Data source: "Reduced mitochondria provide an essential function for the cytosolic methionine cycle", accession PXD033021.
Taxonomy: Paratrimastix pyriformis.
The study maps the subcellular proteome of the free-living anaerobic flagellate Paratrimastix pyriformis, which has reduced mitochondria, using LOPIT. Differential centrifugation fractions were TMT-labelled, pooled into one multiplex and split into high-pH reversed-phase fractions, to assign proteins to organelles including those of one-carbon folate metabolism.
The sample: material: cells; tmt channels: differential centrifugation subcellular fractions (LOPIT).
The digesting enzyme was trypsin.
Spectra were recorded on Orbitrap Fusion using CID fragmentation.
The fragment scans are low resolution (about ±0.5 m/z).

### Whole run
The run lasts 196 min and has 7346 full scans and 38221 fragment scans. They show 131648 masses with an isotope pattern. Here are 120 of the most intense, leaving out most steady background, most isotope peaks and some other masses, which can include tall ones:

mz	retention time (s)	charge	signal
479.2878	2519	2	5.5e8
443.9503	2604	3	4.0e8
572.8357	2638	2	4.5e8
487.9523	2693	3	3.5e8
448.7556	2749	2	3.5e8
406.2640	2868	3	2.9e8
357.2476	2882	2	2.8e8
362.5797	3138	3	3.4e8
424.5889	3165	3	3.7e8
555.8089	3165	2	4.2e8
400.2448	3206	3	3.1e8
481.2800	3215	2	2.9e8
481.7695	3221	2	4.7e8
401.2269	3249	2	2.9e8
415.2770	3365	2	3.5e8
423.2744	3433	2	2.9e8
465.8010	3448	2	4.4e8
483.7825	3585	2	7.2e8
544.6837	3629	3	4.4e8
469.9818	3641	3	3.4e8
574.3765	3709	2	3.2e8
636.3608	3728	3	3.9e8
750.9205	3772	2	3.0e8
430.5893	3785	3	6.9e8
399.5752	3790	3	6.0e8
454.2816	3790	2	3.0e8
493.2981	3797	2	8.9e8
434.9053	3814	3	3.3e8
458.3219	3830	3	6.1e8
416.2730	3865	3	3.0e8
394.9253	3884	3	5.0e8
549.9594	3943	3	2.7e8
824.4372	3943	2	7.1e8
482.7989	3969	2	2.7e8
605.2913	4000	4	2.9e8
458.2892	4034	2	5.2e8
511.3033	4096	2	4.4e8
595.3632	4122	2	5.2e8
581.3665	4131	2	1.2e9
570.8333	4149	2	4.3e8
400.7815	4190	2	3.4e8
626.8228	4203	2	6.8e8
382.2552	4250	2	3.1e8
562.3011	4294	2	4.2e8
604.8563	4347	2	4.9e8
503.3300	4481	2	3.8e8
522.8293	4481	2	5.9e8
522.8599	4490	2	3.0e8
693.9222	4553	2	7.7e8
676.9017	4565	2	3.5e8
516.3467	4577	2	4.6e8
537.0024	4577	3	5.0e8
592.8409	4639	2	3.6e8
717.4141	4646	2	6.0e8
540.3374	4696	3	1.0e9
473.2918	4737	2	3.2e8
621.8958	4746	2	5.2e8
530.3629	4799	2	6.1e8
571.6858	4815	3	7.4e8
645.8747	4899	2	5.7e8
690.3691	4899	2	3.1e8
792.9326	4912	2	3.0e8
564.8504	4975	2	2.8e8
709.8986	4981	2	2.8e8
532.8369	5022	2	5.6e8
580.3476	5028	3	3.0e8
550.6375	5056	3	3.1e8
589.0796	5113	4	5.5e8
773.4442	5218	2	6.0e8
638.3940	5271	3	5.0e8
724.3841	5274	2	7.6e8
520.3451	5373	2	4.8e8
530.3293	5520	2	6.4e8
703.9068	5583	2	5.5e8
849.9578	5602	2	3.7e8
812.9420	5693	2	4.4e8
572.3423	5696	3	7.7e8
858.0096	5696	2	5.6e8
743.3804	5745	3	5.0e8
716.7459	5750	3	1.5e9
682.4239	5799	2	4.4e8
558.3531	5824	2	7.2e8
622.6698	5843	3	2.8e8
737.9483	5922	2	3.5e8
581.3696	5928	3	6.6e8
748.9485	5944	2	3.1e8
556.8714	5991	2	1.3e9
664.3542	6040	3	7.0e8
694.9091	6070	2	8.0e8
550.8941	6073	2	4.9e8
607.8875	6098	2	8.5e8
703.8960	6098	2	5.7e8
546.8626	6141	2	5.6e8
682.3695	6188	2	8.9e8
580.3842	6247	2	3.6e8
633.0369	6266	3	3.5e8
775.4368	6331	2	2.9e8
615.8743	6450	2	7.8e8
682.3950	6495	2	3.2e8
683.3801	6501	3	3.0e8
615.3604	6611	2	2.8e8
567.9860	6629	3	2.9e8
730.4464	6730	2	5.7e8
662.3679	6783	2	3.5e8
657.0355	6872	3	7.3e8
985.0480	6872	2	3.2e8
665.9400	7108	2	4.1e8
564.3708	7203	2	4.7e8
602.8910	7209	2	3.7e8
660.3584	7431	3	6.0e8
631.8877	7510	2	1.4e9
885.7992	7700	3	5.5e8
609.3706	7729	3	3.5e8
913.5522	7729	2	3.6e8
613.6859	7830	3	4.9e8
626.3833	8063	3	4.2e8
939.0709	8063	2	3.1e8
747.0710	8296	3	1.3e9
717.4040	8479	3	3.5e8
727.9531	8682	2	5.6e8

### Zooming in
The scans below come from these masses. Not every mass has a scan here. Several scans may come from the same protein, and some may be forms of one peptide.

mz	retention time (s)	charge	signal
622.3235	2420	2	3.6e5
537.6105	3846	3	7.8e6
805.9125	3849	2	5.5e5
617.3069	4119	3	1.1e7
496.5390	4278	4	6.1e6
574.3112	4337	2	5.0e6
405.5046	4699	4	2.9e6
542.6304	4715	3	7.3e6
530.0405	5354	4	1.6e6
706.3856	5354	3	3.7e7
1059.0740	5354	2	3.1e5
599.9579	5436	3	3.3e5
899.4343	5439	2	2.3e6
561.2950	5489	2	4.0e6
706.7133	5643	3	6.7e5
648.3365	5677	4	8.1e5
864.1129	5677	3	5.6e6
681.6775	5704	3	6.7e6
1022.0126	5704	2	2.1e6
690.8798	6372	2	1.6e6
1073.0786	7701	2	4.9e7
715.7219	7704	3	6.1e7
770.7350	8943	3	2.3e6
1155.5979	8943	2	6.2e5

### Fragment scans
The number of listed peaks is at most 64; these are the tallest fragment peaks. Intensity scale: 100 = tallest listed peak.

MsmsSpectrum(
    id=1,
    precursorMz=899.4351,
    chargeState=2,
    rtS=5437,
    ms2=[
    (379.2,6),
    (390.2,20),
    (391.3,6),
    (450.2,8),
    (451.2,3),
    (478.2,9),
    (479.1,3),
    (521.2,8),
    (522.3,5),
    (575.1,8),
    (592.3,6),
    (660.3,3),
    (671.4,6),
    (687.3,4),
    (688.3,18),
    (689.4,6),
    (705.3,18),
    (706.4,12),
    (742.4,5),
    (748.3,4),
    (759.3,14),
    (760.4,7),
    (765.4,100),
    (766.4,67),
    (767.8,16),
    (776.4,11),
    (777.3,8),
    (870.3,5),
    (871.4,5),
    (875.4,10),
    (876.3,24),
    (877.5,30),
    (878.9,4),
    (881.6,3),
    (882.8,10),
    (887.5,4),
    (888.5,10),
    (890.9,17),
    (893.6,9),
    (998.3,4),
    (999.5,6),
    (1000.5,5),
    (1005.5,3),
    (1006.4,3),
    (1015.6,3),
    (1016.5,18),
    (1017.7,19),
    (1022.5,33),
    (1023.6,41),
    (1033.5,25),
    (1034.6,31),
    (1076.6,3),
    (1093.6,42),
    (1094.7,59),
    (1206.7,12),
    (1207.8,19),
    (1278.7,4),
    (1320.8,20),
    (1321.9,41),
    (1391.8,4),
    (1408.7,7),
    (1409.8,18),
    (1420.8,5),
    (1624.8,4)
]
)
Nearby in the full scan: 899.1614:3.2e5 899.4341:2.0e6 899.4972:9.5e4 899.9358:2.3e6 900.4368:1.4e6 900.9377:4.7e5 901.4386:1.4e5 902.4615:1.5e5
What each peak is: 390.2: y3 +SQR, 521.2: y4 +M, 765.4: y6 +PF, 893.6: y7 +Q, 1022.5: y8 +E, 1093.6: y9 +A, 1206.7: y10 +L, 1320.8: y11 +N, 767.8: y13^2 +NV, 379.2: b3 +YTN, 478.2: b4 +V, 592.3: b5 +N, 705.3: b6 +L, 776.4: b7 +A, 1033.5: b9 +EQ, 1408.7: b12 +PFM, 875.4: y7-H2O, 876.3: y7-NH3, 1076.6: y9-NH3, 575.1: b5-NH3, 687.3: b6-H2O, 688.3: b6-NH3, 759.3: b7-NH3, 887.5: b8-H2O, 888.5: b8-NH3, 1015.6: b9-H2O, 1016.5: b9-NH3, 1391.8: b12-NH3, 450.2: a4, 391.3: y3 13C, 479.1: b4 13C, 689.4: b6-NH3 13C, 760.4: b7-NH3 13C
Interpretation: YTNVNLAEQPFMSQR - 0.99
Protein: Aminomethyltransferase (PAPYR_11848, A0ABQ8U2Y0)

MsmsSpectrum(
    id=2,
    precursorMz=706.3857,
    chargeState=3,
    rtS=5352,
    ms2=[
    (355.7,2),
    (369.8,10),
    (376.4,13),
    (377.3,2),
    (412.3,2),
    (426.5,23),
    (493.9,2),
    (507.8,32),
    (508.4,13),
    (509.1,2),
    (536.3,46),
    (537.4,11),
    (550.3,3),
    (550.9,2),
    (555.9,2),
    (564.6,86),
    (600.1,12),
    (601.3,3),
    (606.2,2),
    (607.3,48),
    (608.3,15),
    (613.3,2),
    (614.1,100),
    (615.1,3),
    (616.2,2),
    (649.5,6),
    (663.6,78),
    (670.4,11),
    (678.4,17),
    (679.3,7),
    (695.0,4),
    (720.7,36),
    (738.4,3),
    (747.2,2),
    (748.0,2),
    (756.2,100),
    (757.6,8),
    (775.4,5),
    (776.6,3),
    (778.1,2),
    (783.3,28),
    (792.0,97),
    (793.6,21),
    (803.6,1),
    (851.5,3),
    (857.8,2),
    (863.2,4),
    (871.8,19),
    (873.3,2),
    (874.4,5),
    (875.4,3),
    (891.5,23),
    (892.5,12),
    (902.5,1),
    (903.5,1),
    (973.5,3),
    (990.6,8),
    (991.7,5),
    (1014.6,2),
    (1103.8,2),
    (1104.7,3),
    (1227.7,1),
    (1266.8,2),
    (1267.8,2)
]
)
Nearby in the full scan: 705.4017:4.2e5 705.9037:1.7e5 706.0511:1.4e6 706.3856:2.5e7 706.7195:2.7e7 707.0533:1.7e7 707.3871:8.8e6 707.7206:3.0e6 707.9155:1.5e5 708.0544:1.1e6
What each peak is: 376.4: y1 +K(+229.16), 536.3: y2 +C(+57.02), 607.3: y3 +A, 678.4: y4 +A, 891.5: y6 +VN, 990.6: y7 +V, 1103.8: y8 +L, 738.4: b4, 369.8: b4^2, 851.5: b5 +L, 426.5: b5^2, 507.8: b6^2 +Y, 564.6: b7^2 +L, 614.1: b8^2 +V, 663.6: b9^2 +V, 720.7: b10^2 +N, 756.2: b11^2 +A, 871.8: b13^2 +AC(+57.02), 775.4: y5-NH3, 874.4: y6-NH3, 973.5: y7-NH3, 377.3: y1 13C, 537.4: y2 13C, 608.3: y3 13C, 679.3: y4 13C, 776.6: y5-NH3 13C, 875.4: y6-NH3 13C, 892.5: y6 13C, 991.7: y7 13C
Interpretation: (+229.16)-C(+57.02)PNHLYLVVNAAC(+57.02)K(+229.16) - 0.99
Protein: Aminomethyltransferase (PAPYR_11848, A0ABQ8U2Y0)

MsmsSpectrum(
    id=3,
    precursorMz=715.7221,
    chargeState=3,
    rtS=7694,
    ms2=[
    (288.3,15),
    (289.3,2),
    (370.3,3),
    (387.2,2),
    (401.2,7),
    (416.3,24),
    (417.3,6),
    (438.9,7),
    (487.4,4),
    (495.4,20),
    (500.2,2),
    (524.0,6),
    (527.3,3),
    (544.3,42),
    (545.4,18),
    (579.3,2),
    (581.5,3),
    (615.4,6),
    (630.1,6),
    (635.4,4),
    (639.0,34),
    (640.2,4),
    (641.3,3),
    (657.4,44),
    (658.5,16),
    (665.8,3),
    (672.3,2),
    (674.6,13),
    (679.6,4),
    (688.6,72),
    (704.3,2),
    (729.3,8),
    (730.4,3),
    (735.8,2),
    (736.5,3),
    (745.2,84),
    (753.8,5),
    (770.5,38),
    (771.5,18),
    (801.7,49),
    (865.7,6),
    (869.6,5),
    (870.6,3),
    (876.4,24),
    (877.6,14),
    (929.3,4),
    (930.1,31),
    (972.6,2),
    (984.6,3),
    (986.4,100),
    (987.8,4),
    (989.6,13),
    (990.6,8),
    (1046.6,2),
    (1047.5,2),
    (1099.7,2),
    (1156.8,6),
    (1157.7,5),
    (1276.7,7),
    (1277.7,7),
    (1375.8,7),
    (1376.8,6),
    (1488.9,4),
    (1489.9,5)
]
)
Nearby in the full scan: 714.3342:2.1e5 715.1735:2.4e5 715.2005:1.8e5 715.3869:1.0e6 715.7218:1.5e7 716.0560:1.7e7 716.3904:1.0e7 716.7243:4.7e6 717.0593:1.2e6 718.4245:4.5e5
What each peak is: 288.3: y2 +IR, 416.3: y3 +Q, 544.3: y4 +Q, 657.4: y5 +L, 770.5: y6 +I, 869.6: y7 +V, 984.6: y8 +D, 1099.7: y9 +D, 1156.8: y10 +G, 635.4: y11^2 +L, 487.4: b2 +(+229.16)-QE, 615.4: b3 +Q, 672.3: b4 +G, 729.3: b5 +G, 876.4: b6 +F, 989.6: b7 +L, 495.4: b7^2, 1046.6: b8 +G, 524.0: b8^2, 581.5: b9^2 +D, 1276.7: b10 +D, 639.0: b10^2, 1375.8: b11 +V, 688.6: b11^2, 1488.9: b12 +I, 745.2: b12^2, 801.7: b13^2 +L, 865.7: b14^2 +Q, 986.4: b16^2 +QI, 527.3: y4-NH3, 972.6: b7-NH3, 417.3: y3 13C, 545.4: y4 13C, 658.5: y5 13C, 730.4: b5 13C, 771.5: y6 13C, 870.6: y7 13C, 877.6: b6 13C, 990.6: b7 13C, 1157.7: y10 13C, 1277.7: b10 13C, 1376.8: b11 13C
Interpretation: (+229.16)-QEQGGFLGDDVILQQIR - 0.99
Protein: Aminomethyltransferase (PAPYR_11848, A0ABQ8U2Y0)

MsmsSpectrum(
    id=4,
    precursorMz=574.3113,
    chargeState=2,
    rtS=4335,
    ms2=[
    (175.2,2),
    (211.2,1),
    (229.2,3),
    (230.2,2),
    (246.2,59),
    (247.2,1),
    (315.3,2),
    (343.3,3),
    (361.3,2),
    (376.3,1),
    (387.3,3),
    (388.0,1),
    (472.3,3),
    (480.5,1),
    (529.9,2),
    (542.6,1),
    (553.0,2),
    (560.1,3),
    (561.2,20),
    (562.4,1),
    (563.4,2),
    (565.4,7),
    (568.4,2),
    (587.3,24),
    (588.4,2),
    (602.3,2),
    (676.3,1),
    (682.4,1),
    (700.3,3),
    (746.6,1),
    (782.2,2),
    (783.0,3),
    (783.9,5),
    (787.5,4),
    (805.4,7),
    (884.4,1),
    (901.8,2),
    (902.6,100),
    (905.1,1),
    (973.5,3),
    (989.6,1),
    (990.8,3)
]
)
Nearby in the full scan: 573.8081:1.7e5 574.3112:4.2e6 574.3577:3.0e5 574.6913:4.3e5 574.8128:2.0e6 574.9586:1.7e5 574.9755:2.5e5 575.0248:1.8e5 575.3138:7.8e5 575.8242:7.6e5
What each peak is: 175.2: y1 +R, 246.2: y2 +A, 361.3: y3 +N(+0.98), 561.2: y5 +LS, 805.4: y7 +ED, 343.3: b1 +(+229.16)-I, 472.3: b2 +E, 587.3: b3 +D, 700.3: b4 +L, 902.6: b6 +SN(+0.98), 973.5: b7 +A, 229.2: y2-NH3, 565.4: prec-H2O^2, 562.4: y5 13C, 588.4: b3 13C
Interpretation: (+229.16)-IEDLSN(+0.98)AR - 0.99
Protein: Aminomethyltransferase (PAPYR_11848, A0ABQ8U2Y0)

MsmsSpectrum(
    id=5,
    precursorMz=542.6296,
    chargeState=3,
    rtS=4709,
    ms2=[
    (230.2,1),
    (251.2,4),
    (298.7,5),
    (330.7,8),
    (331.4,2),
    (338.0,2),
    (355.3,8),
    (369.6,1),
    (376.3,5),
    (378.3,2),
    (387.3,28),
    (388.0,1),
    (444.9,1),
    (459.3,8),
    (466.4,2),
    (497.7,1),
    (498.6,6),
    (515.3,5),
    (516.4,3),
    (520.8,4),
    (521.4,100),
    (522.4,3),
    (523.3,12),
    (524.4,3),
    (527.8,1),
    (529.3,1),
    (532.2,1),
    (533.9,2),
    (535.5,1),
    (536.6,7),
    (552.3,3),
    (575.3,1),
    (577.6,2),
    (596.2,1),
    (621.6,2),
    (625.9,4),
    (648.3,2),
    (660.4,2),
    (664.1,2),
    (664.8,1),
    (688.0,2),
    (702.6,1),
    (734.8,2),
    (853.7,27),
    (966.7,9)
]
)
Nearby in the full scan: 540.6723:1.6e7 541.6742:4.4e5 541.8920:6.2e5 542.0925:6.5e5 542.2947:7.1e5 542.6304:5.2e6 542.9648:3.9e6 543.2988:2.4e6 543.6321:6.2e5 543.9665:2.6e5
What each peak is: 376.3: y1 +K(+229.16), 523.3: y2 +M(+15.99), 330.7: y3^2 +H, 387.3: y4^2 +L, 853.7: b5, 966.7: b6 +L, 552.3: b7^2 +H, 625.9: b8^2 +M(+15.99), 524.4: y2 13C
Interpretation: (+229.16)-TPFYDLHM(+15.99)K(+229.16) - 0.99
Protein: Aminomethyltransferase (PAPYR_11848, A0ABQ8U2Y0)

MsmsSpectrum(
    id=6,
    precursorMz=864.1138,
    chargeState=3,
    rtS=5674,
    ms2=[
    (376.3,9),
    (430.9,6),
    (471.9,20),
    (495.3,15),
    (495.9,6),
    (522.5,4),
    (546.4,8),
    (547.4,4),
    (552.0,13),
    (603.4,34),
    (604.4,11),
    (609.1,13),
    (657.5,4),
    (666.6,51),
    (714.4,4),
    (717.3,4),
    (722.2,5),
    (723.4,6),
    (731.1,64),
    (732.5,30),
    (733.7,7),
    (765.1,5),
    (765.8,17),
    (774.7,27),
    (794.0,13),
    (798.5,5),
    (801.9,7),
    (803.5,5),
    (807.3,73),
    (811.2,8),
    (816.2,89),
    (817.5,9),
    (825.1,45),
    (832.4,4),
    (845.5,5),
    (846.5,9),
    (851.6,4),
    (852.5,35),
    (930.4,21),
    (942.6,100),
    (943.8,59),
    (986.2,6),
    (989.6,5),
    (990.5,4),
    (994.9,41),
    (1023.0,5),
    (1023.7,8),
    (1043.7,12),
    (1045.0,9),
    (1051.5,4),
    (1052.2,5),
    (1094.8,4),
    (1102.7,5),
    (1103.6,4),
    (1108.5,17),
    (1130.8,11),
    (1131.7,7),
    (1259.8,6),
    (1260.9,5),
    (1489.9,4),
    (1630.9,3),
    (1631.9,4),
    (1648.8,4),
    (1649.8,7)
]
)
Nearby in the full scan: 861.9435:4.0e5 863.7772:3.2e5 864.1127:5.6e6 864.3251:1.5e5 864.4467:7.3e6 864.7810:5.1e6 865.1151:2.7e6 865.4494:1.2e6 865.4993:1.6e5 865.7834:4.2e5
What each peak is: 376.3: y1 +K(+229.16), 546.4: y3 +GL, 603.4: y4 +G, 732.5: y5 +E, 845.5: y6 +I, 942.6: y7 +P, 471.9: y7^2, 1043.7: y8 +T, 522.5: y8^2, 1130.8: y9 +S, 1259.8: y10 +E, 1045.0: y17^2, 723.4: b4, 430.9: b5^2 +H, 989.6: b6 +E, 495.3: b6^2, 1102.7: b7 +I, 552.0: b7^2, 609.1: b8^2 +N, 666.6: b9^2 +D, 731.1: b10^2 +E, 774.7: b11^2 +S, 1648.8: b12 +T, 825.1: b12^2, 930.4: b14^2 +PI, 994.9: b15^2 +E, 1023.0: b16^2 +G, 1051.5: b17^2 +G, 714.4: y5-H2O, 657.5: b9-H2O^2, 816.2: b12-H2O^2, 765.8: b11-H2O^2 or b11-NH3^2, 547.4: y3 13C, 604.4: y4 13C, 943.8: y7 13C, 990.5: b6 13C, 1103.6: b7 13C, 1131.7: y9 13C, 1260.9: y10 13C
Interpretation: (+229.16)-C(+57.02)LYGHEINDESTPIEGGLK(+229.16) - 0.99
Protein: Aminomethyltransferase (PAPYR_11848, A0ABQ8U2Y0)

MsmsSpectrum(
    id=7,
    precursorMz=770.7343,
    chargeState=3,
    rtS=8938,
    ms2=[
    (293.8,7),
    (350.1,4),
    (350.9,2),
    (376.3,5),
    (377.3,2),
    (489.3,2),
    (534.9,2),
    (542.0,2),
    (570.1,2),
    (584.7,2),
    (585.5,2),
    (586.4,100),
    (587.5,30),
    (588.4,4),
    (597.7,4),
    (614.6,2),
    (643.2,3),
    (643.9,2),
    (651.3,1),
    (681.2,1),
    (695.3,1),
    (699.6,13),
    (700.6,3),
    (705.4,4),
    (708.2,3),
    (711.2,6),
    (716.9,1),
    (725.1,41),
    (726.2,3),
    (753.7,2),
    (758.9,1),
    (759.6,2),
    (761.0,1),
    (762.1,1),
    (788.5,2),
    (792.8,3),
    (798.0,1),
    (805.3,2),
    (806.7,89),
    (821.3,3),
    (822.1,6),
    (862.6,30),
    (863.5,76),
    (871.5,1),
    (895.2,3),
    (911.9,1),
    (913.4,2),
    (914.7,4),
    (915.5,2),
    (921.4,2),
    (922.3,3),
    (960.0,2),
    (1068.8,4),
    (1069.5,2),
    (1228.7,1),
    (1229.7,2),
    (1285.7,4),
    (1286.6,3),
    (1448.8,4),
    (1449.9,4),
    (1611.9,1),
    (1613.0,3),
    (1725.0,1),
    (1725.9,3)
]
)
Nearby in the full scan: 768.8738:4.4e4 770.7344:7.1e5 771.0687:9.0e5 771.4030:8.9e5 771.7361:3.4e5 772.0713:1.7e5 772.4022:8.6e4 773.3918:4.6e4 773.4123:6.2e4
What each peak is: 376.3: y1 +K(+229.16), 489.3: y2 +I, 586.4: y3 +P, 293.8: y3^2, 699.6: y4 +L, 862.6: y5 +Y, 705.4: b5, 921.4: b7 +TD, 1068.8: b8 +F, 1285.7: b10 +C(+57.02)G, 643.2: b10^2, 1448.8: b11 +Y, 725.1: b11^2, 806.7: b12^2 +Y, 587.5: y3 13C, 700.6: y4 13C, 1286.6: b10 13C, 1449.9: b11 13C
Interpretation: (+229.16)-FGGDVTDFC(+57.02)GYYLPIK(+229.16) - 0.99
Protein: Aminomethyltransferase (PAPYR_11848, A0ABQ8U2Y0)

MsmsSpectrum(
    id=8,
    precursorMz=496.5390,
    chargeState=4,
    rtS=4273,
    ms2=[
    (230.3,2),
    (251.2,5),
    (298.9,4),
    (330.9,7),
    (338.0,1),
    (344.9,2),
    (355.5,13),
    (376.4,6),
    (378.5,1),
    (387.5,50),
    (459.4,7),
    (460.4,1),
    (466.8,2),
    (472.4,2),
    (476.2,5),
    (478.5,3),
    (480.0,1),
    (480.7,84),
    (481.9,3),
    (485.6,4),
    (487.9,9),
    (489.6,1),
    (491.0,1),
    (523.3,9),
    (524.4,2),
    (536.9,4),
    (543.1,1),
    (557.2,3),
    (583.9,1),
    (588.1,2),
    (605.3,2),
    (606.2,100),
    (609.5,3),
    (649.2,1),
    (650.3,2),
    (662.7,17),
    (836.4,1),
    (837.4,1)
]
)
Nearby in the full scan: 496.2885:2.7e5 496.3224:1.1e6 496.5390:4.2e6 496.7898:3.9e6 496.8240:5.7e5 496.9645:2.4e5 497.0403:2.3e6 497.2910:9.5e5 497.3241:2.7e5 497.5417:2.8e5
Against scan 5, this peptide measures about 357.26 Da heavier. Shared peaks include scan 5's y1, y2, y3^2 and y4^2.
What each peak is: 376.4: y1 +K(+229.16), 523.3: y2 +M(+15.99), 330.9: y3^2 +H, 387.5: y4^2 +L, 606.2: b6^2, 662.7: b7^2 +L, 487.9: b8^3 +H, 524.4: y2 13C
Interpretation: (+229.16)-K(+229.16)TPFYDLHM(+15.99)K(+229.16) - 0.95
Protein: Aminomethyltransferase (PAPYR_11848, A0ABQ8U2Y0)

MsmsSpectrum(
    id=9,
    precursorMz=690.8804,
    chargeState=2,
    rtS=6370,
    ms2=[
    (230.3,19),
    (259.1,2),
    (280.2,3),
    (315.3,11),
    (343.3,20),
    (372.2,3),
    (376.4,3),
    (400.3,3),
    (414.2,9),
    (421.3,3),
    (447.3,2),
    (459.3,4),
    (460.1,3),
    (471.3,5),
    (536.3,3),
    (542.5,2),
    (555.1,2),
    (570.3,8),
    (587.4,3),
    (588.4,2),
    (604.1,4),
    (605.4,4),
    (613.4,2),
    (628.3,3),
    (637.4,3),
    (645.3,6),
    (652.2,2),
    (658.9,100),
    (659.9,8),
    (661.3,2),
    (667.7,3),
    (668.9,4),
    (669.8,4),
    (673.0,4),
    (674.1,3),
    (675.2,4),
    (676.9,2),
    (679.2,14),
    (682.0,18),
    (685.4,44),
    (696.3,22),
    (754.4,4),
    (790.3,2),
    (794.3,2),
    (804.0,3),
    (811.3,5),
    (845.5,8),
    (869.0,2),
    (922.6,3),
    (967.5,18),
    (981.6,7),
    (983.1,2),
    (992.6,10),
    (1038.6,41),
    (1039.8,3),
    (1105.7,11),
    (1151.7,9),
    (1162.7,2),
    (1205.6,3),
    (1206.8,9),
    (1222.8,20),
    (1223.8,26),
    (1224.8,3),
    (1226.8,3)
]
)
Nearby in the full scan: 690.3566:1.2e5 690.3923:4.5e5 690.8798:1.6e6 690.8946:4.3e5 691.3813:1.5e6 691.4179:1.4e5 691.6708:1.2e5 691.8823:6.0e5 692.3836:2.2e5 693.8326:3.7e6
What each peak is: 536.3: y4, 696.3: y5 +C(+57.02), 811.3: y6 +D, 967.5: y8 +GV, 1038.6: y9 +A, 343.3: b1 +(+229.16)-I, 414.2: b2 +A, 471.3: b3 +G, 570.3: b4 +V, 685.4: b5 +D, 845.5: b6 +C(+57.02), 992.6: b7 +F, 1105.7: b8 +I, 1206.8: b9 +T, 372.2: y3-NH3, 794.3: y6-NH3, 315.3: a1, 542.5: a4, 682.0: prec-H2O^2, 1039.8: y9 13C
Interpretation: (+229.16)-IAGVDC(+57.02)FITR - 0.99
Protein: Aminomethyltransferase (PAPYR_11848, A0ABQ8U2Y0)

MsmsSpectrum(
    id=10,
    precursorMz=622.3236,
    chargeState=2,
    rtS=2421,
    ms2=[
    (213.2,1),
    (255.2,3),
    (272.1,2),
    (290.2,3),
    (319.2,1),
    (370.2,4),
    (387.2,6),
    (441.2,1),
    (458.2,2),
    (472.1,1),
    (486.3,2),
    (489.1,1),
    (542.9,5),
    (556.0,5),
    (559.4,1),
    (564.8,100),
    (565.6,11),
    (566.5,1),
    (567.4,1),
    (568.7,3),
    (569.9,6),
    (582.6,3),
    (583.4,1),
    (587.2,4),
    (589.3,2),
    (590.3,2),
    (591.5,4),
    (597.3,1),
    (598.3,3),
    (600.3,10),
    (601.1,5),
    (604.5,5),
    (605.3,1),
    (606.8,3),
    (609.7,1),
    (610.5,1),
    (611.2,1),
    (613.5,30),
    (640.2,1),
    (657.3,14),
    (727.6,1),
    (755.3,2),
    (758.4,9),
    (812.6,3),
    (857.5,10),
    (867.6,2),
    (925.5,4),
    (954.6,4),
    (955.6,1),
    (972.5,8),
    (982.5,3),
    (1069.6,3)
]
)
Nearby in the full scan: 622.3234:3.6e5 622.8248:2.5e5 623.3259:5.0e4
What each peak is: 319.2: y3 +GSR, 657.3: y7, 758.4: y8 +T, 857.5: y9 +V, 972.5: y10 +D, 564.8: y11^2 +R, 272.1: b2 +DR, 387.2: b3 +D, 486.3: b4 +V, 587.2: b5 +T, 755.3: b7 +PA, 925.5: b9 +GL, 982.5: b10 +G, 1069.6: b11 +S, 255.2: b2-NH3, 370.2: b3-NH3, 613.5: prec-H2O^2
Interpretation: DRDVTPAGLGSR - 0.99
Protein: Aminomethyltransferase (PAPYR_11848, A0ABQ8U2Y0)

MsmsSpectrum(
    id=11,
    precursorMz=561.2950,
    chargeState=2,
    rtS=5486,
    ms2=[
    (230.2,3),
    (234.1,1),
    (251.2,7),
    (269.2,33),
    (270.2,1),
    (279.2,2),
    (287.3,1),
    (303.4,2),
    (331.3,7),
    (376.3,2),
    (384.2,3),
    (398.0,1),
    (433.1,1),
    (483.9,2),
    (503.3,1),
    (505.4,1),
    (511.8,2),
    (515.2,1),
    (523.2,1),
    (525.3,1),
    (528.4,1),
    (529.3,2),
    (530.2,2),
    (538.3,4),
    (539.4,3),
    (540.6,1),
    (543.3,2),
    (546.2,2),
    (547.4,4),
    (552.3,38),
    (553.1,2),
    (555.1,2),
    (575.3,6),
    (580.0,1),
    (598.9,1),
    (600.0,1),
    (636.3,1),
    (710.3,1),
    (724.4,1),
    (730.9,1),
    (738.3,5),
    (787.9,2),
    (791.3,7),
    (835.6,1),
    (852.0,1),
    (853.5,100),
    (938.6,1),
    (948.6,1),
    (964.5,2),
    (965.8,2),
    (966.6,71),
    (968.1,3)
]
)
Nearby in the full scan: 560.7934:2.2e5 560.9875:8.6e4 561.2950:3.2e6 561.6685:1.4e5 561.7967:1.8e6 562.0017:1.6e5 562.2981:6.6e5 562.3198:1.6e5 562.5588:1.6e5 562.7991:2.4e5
What each peak is: 269.2: y2 +LH, 384.2: y3 +D, 791.3: y6 +PFY, 331.3: b1 +(+229.16)-T, 575.3: b3 +PF, 738.3: b4 +Y, 853.5: b5 +D, 966.6: b6 +L, 251.2: y2-H2O, 529.3: y4-H2O, 552.3: prec-H2O^2
Interpretation: (+229.16)-TPFYDLH - 0.99
Protein: Aminomethyltransferase (PAPYR_11848, A0ABQ8U2Y0)

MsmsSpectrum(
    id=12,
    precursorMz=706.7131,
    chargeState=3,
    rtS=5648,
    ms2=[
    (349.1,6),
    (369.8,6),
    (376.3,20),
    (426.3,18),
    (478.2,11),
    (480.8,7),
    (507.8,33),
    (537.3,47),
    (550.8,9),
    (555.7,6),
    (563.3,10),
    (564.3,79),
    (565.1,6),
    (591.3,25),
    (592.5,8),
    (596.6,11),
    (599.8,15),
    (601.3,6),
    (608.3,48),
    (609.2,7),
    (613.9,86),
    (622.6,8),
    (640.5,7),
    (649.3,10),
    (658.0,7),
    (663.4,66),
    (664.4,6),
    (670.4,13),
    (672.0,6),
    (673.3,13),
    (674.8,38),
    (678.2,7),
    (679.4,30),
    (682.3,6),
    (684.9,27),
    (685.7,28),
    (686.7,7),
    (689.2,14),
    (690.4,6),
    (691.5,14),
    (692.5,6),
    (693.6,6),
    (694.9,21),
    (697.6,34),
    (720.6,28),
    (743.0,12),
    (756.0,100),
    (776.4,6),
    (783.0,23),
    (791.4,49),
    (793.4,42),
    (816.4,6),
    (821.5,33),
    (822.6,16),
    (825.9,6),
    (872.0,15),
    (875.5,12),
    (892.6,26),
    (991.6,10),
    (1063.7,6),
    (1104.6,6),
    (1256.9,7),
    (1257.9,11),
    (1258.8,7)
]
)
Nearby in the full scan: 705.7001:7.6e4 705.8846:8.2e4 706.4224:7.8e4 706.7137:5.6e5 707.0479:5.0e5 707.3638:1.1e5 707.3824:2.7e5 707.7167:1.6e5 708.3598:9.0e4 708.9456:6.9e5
What each peak is: none
Interpretation: no reliable match

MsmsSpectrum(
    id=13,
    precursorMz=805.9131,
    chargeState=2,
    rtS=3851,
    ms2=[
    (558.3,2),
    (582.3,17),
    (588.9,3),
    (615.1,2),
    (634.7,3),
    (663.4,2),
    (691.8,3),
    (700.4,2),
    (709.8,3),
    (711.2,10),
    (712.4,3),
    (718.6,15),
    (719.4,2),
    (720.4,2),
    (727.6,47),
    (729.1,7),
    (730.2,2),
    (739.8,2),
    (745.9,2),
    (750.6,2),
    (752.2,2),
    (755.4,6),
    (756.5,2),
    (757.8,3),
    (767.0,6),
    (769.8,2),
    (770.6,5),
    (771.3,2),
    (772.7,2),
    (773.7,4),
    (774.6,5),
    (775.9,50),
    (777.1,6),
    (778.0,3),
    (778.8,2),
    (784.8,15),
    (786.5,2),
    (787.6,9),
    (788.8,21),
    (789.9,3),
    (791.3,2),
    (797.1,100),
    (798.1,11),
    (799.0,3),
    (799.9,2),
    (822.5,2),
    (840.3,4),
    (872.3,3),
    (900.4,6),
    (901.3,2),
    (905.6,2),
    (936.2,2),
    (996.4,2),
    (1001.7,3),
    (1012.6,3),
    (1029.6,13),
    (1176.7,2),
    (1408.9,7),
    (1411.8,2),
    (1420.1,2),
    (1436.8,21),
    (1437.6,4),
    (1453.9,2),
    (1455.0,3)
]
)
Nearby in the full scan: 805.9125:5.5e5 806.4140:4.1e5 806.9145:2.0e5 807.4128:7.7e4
What each peak is: 582.3: y4, 711.2: y5 +E, 840.3: y6 +E, 900.4: b7, 1029.6: b8 +E, 1436.8: b11 +FME, 1012.6: b8-NH3, 797.1: prec-H2O^2, 712.4: y5 13C, 901.3: b7 13C
Interpretation: (+229.16)-LSGAGREEFMER - 0.99
Protein: Aminomethyltransferase (PAPYR_11848, A0ABQ8U2Y0)

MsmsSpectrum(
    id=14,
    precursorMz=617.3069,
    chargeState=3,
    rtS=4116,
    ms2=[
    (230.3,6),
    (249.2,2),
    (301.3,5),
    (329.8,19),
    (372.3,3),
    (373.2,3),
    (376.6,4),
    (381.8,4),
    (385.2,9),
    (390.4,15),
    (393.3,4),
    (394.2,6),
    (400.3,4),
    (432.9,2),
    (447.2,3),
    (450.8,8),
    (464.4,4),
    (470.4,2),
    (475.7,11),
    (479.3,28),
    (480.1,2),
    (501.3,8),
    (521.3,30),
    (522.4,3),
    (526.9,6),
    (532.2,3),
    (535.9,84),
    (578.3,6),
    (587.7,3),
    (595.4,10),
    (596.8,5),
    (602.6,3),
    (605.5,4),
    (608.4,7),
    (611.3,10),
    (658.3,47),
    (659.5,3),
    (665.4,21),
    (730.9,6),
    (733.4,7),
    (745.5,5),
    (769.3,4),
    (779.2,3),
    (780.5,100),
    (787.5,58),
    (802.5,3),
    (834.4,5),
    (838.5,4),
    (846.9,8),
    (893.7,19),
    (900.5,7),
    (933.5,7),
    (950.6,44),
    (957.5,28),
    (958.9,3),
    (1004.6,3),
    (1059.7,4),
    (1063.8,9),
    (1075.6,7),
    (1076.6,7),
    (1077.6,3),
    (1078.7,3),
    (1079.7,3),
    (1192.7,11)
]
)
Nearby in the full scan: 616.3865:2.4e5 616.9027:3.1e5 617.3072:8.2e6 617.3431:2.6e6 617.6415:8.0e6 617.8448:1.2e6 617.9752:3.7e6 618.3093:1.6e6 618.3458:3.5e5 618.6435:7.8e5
What each peak is: 390.4: y3 +NTR, 521.3: y4 +M, 658.3: y5 +H, 329.8: y5^2, 787.5: y6 +E, 394.2: y6^2, 900.5: y7 +I, 450.8: y7^2, 957.5: y8 +G, 479.3: y8^2, 535.9: y9^2 +I, 393.3: b1 +(+229.16)-Y, 464.4: b2 +A, 780.5: b5 +NSD, 893.7: b6 +I, 950.6: b7 +G, 475.7: b7^2, 1063.8: b8 +I, 1192.7: b9 +E, 730.9: b11^2 +HM, 838.5: b13^2 +NT, 372.3: y3-H2O, 933.5: b7-NH3, 665.4: b4 or b10^2, 611.3: prec-H2O^3, 522.4: y4 13C
Interpretation: (+229.16)-YANSDIGIEHMNTR - 0.99
Protein: Aminomethyltransferase (PAPYR_11848, A0ABQ8U2Y0)

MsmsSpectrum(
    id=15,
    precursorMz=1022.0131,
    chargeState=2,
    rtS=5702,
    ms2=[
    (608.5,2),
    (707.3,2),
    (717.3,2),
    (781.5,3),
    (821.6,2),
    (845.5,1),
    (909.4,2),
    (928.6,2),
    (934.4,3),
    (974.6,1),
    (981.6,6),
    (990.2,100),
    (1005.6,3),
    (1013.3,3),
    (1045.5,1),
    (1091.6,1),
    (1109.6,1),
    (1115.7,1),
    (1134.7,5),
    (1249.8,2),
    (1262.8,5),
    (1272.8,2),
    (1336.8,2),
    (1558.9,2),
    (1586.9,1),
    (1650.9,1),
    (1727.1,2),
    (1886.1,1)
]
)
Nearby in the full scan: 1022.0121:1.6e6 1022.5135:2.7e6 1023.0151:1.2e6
What each peak is: 781.5: y6, 909.4: y7 +Q, 608.5: b3 +(+229.16)-YTN, 821.6: b5 +VN, 934.4: b6 +L, 1005.6: b7 +A, 1134.7: b8 +E, 1262.8: b9 +Q, 1091.6: y9-H2O, 1013.3: prec-H2O^2
Interpretation: (+229.16)-YTNVNLAEQPFM(+15.99)SQR - 0.99
Protein: Aminomethyltransferase (PAPYR_11848, A0ABQ8U2Y0)

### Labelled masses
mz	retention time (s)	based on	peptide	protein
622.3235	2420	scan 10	DRDVTPAGLGSR	Aminomethyltransferase (A0ABQ8U2Y0)
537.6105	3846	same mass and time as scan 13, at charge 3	(+229.16)-LSGAGREEFMER	Aminomethyltransferase (A0ABQ8U2Y0)
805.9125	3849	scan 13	(+229.16)-LSGAGREEFMER	Aminomethyltransferase (A0ABQ8U2Y0)
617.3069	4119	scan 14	(+229.16)-YANSDIGIEHMNTR	Aminomethyltransferase (A0ABQ8U2Y0)
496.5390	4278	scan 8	(+229.16)-K(+229.16)TPFYDLHM(+15.99)K(+229.16)	Aminomethyltransferase (A0ABQ8U2Y0)
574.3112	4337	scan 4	(+229.16)-IEDLSN(+0.98)AR	Aminomethyltransferase (A0ABQ8U2Y0)
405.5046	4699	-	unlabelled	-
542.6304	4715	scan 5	(+229.16)-TPFYDLHM(+15.99)K(+229.16)	Aminomethyltransferase (A0ABQ8U2Y0)
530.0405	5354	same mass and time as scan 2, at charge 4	(+229.16)-C(+57.02)PNHLYLVVNAAC(+57.02)K(+229.16)	Aminomethyltransferase (A0ABQ8U2Y0)
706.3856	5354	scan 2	(+229.16)-C(+57.02)PNHLYLVVNAAC(+57.02)K(+229.16)	Aminomethyltransferase (A0ABQ8U2Y0)
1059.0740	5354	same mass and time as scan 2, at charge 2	(+229.16)-C(+57.02)PNHLYLVVNAAC(+57.02)K(+229.16)	Aminomethyltransferase (A0ABQ8U2Y0)
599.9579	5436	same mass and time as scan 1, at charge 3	YTNVNLAEQPFMSQR	Aminomethyltransferase (A0ABQ8U2Y0)
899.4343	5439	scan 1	YTNVNLAEQPFMSQR	Aminomethyltransferase (A0ABQ8U2Y0)
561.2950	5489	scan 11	(+229.16)-TPFYDLH	Aminomethyltransferase (A0ABQ8U2Y0)
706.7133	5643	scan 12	unlabelled	-
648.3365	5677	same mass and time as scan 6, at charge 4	(+229.16)-C(+57.02)LYGHEINDESTPIEGGLK(+229.16)	Aminomethyltransferase (A0ABQ8U2Y0)
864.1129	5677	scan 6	(+229.16)-C(+57.02)LYGHEINDESTPIEGGLK(+229.16)	Aminomethyltransferase (A0ABQ8U2Y0)
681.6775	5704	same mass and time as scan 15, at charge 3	(+229.16)-YTNVNLAEQPFM(+15.99)SQR	Aminomethyltransferase (A0ABQ8U2Y0)
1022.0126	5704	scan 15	(+229.16)-YTNVNLAEQPFM(+15.99)SQR	Aminomethyltransferase (A0ABQ8U2Y0)
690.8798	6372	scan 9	(+229.16)-IAGVDC(+57.02)FITR	Aminomethyltransferase (A0ABQ8U2Y0)
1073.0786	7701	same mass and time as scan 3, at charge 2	(+229.16)-QEQGGFLGDDVILQQIR	Aminomethyltransferase (A0ABQ8U2Y0)
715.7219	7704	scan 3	(+229.16)-QEQGGFLGDDVILQQIR	Aminomethyltransferase (A0ABQ8U2Y0)
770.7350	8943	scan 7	(+229.16)-FGGDVTDFC(+57.02)GYYLPIK(+229.16)	Aminomethyltransferase (A0ABQ8U2Y0)
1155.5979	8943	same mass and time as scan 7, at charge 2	(+229.16)-FGGDVTDFC(+57.02)GYYLPIK(+229.16)	Aminomethyltransferase (A0ABQ8U2Y0)

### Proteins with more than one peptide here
- Scans 1, 2, 3, 4, 5, 6, 7, 8, 9, 10, 11, 13, 14 and 15: 13 peptides of Aminomethyltransferase (PAPYR_11848, A0ABQ8U2Y0). These scans cover residues 74-113, 129-140, 175-188, 211-218, 235-249, 253-262, 290-301, 311-329 and 337-353 of its 459 residues.